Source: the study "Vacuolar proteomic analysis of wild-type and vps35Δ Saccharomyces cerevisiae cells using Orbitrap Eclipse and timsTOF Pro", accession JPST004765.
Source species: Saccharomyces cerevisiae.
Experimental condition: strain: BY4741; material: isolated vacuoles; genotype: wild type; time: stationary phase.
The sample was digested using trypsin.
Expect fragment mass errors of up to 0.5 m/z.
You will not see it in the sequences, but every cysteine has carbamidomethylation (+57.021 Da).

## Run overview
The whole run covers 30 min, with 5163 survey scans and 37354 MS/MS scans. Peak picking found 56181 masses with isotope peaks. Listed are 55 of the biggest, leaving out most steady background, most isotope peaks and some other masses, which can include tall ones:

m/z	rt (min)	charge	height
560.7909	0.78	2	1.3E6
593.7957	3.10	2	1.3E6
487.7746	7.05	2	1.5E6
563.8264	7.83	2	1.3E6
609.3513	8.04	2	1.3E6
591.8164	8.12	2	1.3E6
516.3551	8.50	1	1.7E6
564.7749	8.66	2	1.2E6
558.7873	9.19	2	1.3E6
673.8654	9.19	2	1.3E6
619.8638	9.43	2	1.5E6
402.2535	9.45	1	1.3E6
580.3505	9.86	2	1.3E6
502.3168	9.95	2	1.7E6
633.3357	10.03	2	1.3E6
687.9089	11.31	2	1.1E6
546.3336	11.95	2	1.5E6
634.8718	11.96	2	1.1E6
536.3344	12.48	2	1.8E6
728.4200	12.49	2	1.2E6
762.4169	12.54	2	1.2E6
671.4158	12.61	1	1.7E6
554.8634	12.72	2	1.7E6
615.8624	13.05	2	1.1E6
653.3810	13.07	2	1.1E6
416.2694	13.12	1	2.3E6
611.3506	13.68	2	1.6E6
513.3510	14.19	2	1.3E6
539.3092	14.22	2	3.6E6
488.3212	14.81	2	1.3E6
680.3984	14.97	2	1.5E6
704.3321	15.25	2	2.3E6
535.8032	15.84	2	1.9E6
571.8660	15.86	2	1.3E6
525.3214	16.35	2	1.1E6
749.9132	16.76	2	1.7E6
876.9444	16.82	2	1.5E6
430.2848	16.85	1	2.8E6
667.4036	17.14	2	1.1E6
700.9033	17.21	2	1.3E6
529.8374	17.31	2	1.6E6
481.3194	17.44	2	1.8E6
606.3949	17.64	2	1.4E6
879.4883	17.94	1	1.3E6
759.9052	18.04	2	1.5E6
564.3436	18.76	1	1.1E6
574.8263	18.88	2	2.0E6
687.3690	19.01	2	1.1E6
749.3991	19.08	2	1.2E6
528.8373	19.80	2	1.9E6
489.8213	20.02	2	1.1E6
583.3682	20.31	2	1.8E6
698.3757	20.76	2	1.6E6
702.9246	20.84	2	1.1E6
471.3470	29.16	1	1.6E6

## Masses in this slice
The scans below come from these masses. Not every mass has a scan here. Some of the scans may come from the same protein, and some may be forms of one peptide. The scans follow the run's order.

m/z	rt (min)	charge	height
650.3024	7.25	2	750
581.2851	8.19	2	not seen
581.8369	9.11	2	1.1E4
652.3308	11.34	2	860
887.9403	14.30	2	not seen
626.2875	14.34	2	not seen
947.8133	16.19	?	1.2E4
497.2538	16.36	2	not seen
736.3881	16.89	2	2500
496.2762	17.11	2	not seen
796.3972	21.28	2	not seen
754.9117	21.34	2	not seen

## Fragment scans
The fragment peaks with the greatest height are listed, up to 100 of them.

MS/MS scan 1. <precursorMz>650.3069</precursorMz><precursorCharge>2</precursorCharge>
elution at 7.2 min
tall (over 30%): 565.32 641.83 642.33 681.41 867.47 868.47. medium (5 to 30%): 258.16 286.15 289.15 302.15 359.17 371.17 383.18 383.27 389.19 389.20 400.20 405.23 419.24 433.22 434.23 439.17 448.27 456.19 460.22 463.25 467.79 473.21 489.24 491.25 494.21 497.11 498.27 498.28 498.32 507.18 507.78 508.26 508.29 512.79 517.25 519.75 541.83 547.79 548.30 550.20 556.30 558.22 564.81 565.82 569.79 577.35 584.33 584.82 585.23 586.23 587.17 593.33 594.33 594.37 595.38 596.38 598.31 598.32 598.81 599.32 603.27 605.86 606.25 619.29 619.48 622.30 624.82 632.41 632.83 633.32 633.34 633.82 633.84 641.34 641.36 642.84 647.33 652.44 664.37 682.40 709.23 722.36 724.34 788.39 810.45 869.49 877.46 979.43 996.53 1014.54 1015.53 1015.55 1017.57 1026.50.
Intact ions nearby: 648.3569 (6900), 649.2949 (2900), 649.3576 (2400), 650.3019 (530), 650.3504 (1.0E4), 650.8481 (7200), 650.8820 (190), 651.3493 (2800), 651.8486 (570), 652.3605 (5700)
Assignment: NGNFGESPNHVK [confident, 99%]
From: Translation machinery-associated protein 10 (TMA10, Q06177)
Peak annotations: 258.16 a3; 286.15 b3; 383.27 y3; 405.23 a4; 433.22 b4; 473.21 b5-NH3; 507.78 y9++; 564.81 y10++; 577.35 y5-NH3 or b11++; 593.33 y11++; 594.37 y5; 619.29 b6; 641.34 prec-H2O++; 664.37 y6-NH3; 681.41 y6; 682.40 y6 isotope; 810.45 y7; 867.47 y8; 996.53 y9-H2O; 1014.54 y9; 1015.53 y9 isotope; 1026.50 a10

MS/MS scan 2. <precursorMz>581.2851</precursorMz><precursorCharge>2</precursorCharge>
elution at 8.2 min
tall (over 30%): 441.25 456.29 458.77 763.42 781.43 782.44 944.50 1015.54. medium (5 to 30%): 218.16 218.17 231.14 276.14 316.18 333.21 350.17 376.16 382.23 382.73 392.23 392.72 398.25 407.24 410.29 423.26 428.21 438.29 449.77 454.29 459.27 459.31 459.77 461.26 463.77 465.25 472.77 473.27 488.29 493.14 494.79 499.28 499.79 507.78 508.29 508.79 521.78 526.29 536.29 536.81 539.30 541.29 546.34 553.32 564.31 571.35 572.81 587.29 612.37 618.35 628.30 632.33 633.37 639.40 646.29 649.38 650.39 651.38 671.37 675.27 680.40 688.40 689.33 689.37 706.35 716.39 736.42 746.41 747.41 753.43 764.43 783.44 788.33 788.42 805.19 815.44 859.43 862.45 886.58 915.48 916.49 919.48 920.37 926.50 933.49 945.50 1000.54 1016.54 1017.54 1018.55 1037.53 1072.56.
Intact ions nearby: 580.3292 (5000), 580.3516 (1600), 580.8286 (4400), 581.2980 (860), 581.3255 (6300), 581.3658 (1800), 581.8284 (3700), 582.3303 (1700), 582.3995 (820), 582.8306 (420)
Assignment: EVARPNNYAGA [confident, 99%]
From: Heat shock protein 26 (HSP26, P15992)
Peak annotations: 218.16 y3; 438.29 b4-H2O; 456.29 b4; 536.29 b5-NH3; 553.32 b5; 649.38 b6-H2O; 706.35 y7; 763.42 b7-H2O; 781.43 b7; 782.44 b7 isotope; 862.45 y8; 915.48 y9-H2O; 916.49 y9-NH3 or a8; 926.50 b8-H2O; 933.49 y9; 944.50 b8; 945.50 b8 isotope; 1015.54 b9; 1016.54 b9 isotope; 1072.56 b10

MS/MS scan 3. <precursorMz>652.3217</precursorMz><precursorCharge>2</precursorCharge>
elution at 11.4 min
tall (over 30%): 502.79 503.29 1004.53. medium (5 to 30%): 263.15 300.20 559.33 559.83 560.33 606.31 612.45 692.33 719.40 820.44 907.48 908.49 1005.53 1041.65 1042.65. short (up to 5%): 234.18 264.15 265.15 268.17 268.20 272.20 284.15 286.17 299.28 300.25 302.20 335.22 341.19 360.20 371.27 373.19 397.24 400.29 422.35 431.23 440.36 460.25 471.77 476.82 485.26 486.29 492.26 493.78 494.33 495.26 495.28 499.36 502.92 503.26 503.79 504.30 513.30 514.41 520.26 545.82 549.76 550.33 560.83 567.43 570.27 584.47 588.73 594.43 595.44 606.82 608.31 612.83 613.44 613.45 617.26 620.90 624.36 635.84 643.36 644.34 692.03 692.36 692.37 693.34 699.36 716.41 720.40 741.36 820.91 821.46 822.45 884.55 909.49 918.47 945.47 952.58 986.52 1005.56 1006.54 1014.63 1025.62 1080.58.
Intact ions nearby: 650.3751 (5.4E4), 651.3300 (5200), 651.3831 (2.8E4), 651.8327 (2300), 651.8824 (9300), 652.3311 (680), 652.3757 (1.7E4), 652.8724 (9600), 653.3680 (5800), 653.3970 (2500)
Assignment: GEIPSTLNEESK [confident, 99%]
From: Heat shock protein 26 (HSP26, P15992)
Peak annotations: 234.18 y2; 272.20 a3; 300.20 b3; 492.26 y4; 502.79 y9++; 559.33 y10++; 606.31 y5; 643.36 prec-H2O++; 719.40 y6; 720.40 y6 isotope; 820.44 y7; 907.48 y8; 986.52 y9-H2O; 1004.53 y9; 1005.53 y9 isotope

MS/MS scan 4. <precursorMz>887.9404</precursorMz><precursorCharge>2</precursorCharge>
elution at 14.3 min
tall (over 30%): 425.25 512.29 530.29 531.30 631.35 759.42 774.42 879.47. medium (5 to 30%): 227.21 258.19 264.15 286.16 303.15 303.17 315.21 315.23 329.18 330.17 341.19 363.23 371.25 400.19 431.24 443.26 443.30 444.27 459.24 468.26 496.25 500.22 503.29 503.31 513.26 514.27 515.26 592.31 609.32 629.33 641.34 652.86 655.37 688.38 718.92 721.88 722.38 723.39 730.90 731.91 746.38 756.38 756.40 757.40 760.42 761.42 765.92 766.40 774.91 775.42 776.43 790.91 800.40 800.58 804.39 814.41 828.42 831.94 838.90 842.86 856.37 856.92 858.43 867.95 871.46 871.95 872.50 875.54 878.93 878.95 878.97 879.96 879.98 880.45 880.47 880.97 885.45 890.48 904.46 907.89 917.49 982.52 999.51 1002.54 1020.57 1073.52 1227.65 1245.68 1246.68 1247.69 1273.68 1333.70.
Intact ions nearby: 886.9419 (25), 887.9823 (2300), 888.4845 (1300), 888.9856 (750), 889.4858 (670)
Assignment: LNSQSPEFLQQDNVR [confident, 99%]
From: Very long-chain fatty acid transport protein (FAT1, P38225)
Peak annotations: 315.21 b3; 371.25 y3-NH3; 425.25 b4-H2O; 443.26 b4; 503.29 y4; 512.29 b5-H2O; 530.29 b5; 531.30 b5 isotope; 609.32 b6-H2O; 631.35 y5; 730.90 y12++; 756.38 b7; 759.42 y6; 760.42 y6 isotope; 774.42 y13++; 872.50 y7; 878.97 prec-H2O++; 885.45 b8-H2O; 999.51 b9-NH3; 1002.54 y8-NH3; 1227.65 y10-H2O; 1245.68 y10; 1246.68 y10 isotope

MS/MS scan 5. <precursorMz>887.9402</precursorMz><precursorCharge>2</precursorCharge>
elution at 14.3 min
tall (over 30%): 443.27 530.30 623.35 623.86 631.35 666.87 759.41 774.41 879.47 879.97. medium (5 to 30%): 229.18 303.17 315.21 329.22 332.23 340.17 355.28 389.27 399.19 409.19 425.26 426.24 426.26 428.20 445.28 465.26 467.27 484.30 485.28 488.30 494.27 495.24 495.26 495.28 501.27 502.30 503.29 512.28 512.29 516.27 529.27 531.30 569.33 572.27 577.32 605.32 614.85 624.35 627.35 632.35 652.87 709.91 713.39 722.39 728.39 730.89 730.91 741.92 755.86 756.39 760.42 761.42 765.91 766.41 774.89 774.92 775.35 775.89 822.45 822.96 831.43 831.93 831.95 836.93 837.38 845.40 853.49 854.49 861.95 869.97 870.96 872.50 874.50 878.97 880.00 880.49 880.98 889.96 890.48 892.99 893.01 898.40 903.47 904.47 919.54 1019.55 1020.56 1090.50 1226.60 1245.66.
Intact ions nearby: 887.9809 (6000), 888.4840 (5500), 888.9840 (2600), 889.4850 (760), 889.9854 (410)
The same precursor as scan 4 and at about the same time. Shared peaks include scan 4's b7, y4, y5, y6, y7, y10, y12++ and y13++.
Assignment: LNSQSPEFLQQDNVR [confident, 99%]
From: Very long-chain fatty acid transport protein (FAT1, P38225)
Peak annotations: 315.21 b3; 425.26 b4-H2O; 443.27 b4; 485.28 y4-H2O; 502.30 a5; 503.29 y4; 512.28 b5-H2O; 530.30 b5; 531.30 b5 isotope; 623.35 y10++; 627.35 b6; 631.35 y5; 632.35 y5 isotope; 666.87 y11++; 730.91 y12++; 756.39 b7; 759.41 y6; 760.42 y6 isotope; 774.41 y13++; 831.43 y14++; 872.50 y7; 878.97 prec-H2O++; 903.47 b8; 1019.55 y8; 1245.66 y10

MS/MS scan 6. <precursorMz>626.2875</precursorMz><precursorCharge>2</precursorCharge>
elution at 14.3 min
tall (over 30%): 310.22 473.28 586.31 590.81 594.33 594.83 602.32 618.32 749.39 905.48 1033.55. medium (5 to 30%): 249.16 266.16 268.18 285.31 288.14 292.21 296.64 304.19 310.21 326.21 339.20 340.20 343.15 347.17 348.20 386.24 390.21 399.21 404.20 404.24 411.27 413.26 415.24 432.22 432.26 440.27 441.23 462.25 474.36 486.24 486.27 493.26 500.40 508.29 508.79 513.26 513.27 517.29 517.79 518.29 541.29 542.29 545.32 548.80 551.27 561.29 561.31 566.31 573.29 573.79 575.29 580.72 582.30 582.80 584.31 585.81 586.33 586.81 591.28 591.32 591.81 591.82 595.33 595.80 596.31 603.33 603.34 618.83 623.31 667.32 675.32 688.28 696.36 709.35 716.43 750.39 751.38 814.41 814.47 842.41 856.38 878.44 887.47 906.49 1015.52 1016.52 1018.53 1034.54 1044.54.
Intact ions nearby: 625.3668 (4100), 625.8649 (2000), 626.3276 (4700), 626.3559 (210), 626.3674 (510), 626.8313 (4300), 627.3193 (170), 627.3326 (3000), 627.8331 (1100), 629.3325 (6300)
Assignment: AM[+15.9949]QGVFEYYK [confident, 99%]
From: A-agglutinin-binding subunit (AGA2, P32781)
Peak annotations: 292.21 y2-H2O; 310.22 y2; 347.17 b3; 386.24 b4-H2O; 404.24 b4; 473.28 y3; 474.36 y3 isotope; 486.24 b5-NH3; 517.29 y8++; 584.31 y4-H2O; 590.81 y9++; 602.32 y4; 603.33 y4 isotope; 749.39 y5; 750.39 y5 isotope; 887.47 y7-H2O; 905.48 y7; 906.49 y7 isotope; 1015.52 y8-H2O; 1016.52 y8-NH3; 1033.55 y8; 1034.54 y8 isotope

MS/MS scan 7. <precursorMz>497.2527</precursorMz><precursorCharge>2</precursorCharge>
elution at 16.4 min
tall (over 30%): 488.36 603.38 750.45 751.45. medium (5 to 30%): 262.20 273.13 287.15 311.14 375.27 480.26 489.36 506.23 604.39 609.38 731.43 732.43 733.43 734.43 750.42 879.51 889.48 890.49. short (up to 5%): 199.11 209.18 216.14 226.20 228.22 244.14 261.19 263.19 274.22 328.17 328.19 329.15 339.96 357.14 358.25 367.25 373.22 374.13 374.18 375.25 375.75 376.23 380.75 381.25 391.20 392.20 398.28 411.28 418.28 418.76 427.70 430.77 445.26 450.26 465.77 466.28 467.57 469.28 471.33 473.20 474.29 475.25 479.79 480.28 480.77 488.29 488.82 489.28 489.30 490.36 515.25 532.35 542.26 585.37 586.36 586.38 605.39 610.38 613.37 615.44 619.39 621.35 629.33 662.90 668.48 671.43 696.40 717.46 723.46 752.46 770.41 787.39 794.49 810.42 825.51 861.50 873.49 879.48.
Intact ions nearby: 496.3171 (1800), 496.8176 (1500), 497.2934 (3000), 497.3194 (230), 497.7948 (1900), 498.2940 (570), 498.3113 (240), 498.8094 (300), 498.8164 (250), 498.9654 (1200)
Assignment: NEFDLISR [confident, 99%]
From: Eukaryotic translation initiation factor 3 subunit C (NIP1, P32497)
Peak annotations: 216.14 a2; 226.20 b2-H2O; 262.20 y2; 358.25 y3-NH3; 373.22 b3-H2O; 375.27 y3; 391.20 b3; 471.33 y4-NH3; 506.23 b4; 585.37 y5-H2O; 603.38 y5; 604.39 y5 isotope; 619.39 b5; 732.43 b6; 750.45 y6; 751.45 y6 isotope; 861.50 y7-H2O; 879.51 y7

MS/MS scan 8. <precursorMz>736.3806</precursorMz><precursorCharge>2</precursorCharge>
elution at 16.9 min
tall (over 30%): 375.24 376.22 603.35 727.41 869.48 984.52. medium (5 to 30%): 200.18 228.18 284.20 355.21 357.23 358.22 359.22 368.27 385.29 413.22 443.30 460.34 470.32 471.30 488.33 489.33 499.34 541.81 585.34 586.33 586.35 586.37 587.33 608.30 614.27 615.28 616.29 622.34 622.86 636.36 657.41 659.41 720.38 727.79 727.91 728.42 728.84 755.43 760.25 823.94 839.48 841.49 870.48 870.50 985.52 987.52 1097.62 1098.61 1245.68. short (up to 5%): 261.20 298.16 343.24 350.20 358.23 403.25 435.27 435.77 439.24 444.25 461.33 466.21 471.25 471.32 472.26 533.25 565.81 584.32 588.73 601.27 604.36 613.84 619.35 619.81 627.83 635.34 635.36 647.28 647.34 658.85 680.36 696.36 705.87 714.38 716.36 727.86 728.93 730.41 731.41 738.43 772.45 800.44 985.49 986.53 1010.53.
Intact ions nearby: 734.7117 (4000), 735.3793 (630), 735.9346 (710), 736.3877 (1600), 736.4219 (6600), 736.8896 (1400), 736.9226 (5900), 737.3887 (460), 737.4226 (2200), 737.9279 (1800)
Assignment: QVFIDPDASNPIR [confident, 99%]
From: Very long-chain fatty acid transport protein (FAT1, P38225)
Peak annotations: 200.18 a2; 228.18 b2; 357.23 b3-H2O; 368.27 y3-NH3; 375.24 b3; 385.29 y3; 460.34 a4; 470.32 b4-H2O; 488.33 b4; 489.33 b4 isotope; 499.34 y4; 585.34 b5-H2O; 586.33 y5 or b5-NH3; 603.35 b5; 604.36 b5 isotope; 622.86 y11++; 657.41 y6; 727.41 prec-H2O++; 755.43 y7-NH3; 772.45 y7; 869.48 y8; 870.48 y8 isotope; 984.52 y9; 985.49 y9 isotope; 1097.62 y10

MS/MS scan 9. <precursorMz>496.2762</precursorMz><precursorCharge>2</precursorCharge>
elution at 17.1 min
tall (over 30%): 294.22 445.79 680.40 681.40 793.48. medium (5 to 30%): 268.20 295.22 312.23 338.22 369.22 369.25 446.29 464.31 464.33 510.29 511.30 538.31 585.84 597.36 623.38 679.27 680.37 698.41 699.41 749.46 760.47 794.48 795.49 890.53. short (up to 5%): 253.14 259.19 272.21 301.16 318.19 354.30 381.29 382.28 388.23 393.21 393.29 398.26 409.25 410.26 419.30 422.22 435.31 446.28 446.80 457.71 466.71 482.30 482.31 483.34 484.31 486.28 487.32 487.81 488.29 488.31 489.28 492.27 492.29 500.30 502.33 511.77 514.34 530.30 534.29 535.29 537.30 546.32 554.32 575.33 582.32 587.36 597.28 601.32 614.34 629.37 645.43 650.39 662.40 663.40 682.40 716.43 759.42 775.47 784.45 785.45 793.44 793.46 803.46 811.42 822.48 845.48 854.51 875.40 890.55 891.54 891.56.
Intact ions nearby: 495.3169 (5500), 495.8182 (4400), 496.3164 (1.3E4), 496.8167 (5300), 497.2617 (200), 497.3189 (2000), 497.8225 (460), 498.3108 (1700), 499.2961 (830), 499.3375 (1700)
Assignment: TPLGLTDFK [confident, 99%]
From: Very long-chain fatty acid transport protein (FAT1, P38225)
Peak annotations: 294.22 y2; 312.23 b3; 369.22 b4; 409.25 y3; 445.79 y8++; 464.33 b5-H2O; 482.31 b5; 492.29 y4-H2O; 510.29 y4; 511.30 y4 isotope; 623.38 y5; 662.40 y6-H2O; 680.40 y6; 681.40 y6 isotope; 698.41 b7; 775.47 y7-H2O; 793.48 y7; 794.48 y7 isotope; 845.48 b8; 890.53 y8

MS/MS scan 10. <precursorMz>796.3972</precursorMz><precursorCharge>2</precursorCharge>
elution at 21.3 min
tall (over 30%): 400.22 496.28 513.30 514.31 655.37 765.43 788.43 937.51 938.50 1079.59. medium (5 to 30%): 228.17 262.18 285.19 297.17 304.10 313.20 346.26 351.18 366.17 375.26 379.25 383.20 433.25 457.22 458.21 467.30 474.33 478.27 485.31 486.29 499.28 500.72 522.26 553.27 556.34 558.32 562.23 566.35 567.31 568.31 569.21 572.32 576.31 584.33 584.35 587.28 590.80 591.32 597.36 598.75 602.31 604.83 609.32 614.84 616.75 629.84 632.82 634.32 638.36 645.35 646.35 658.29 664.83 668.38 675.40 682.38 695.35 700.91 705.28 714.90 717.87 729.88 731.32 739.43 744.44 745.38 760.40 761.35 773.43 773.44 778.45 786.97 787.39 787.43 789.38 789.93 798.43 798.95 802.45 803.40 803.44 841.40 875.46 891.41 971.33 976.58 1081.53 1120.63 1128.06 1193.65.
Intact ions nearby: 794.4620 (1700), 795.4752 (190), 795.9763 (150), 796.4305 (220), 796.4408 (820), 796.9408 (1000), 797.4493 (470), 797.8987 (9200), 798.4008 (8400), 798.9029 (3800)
Assignment: DLGNLAAFDSNVLDK [confident, 99%]
From: Regulator of ribosome biosynthesis (RRS1, Q08746)
Peak annotations: 262.18 y2; 375.26 y3; 383.20 b4-NH3; 400.22 b4; 474.33 y4; 485.31 a5; 496.28 b5-NH3; 513.30 b5; 514.31 b5 isotope; 556.34 a6; 566.35 b6-H2O; 567.31 b6-NH3; 584.35 b6; 638.36 b7-NH3; 655.37 b7; 675.40 y6; 682.38 y13++; 773.43 y7-NH3; 787.43 prec-H2O++; 802.45 b8; 937.51 y8; 938.50 y8 isotope; 1079.59 y10

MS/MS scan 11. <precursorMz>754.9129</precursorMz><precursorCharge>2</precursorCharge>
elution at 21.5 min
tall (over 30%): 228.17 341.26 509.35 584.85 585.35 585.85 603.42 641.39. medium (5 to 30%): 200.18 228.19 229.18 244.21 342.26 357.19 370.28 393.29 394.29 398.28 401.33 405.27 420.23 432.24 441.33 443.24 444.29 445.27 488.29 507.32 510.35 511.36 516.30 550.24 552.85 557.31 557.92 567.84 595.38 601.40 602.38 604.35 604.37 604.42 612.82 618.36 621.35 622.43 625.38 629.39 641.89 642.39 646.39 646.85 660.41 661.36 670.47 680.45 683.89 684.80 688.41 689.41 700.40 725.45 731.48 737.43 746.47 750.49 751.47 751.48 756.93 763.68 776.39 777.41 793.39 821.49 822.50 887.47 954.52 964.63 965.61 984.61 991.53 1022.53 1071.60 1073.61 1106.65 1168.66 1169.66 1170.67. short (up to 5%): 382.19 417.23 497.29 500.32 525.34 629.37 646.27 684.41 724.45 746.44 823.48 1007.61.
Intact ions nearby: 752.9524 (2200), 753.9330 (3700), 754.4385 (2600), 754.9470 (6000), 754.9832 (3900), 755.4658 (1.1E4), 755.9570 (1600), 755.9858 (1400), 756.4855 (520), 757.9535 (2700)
Assignment: LNLPSYAM[+15.9949]PLFVK [confident, 99%]
From: Very long-chain fatty acid transport protein (FAT1, P38225)
Peak annotations: 200.18 a2; 228.17 b2; 341.26 b3; 393.29 y3; 420.23 b4-H2O; 488.29 y4-H2O; 497.29 a5; 507.32 b5-H2O; 525.34 b5; 584.85 y10++; 603.42 y5; 604.35 y5 isotope; 641.39 y11++; 660.41 a6; 670.47 b6-H2O; 688.41 b6; 689.41 y12-H2O++; 731.48 a7; 750.49 y6; 751.47 y6 isotope; 821.49 y7; 984.61 y8; 1071.60 y9; 1168.66 y10

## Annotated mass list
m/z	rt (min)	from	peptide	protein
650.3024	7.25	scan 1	NGNFGESPNHVK	TMA10
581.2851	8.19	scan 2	EVARPNNYAGA	HSP26
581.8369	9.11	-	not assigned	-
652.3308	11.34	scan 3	GEIPSTLNEESK	HSP26
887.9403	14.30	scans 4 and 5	LNSQSPEFLQQDNVR	FAT1
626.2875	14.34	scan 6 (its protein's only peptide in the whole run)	AM[+15.9949]QGVFEYYK	AGA2 (rests on one peptide)
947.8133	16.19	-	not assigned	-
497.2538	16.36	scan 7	NEFDLISR	NIP1
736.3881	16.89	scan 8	QVFIDPDASNPIR	FAT1
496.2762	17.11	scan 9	TPLGLTDFK	FAT1
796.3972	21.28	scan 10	DLGNLAAFDSNVLDK	RRS1
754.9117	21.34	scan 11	LNLPSYAM[+15.9949]PLFVK	FAT1

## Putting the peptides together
- Scans 2 and 3: 2 peptides of Heat shock protein 26 (HSP26, P15992). These scans cover residues 51-61 and 134-145 of its 214 residues.
- Scans 4, 5, 8, 9 and 11: 4 peptides of Very long-chain fatty acid transport protein (FAT1, P38225). These scans cover residues 187-199, 227-250 and 597-609 of its 669 residues.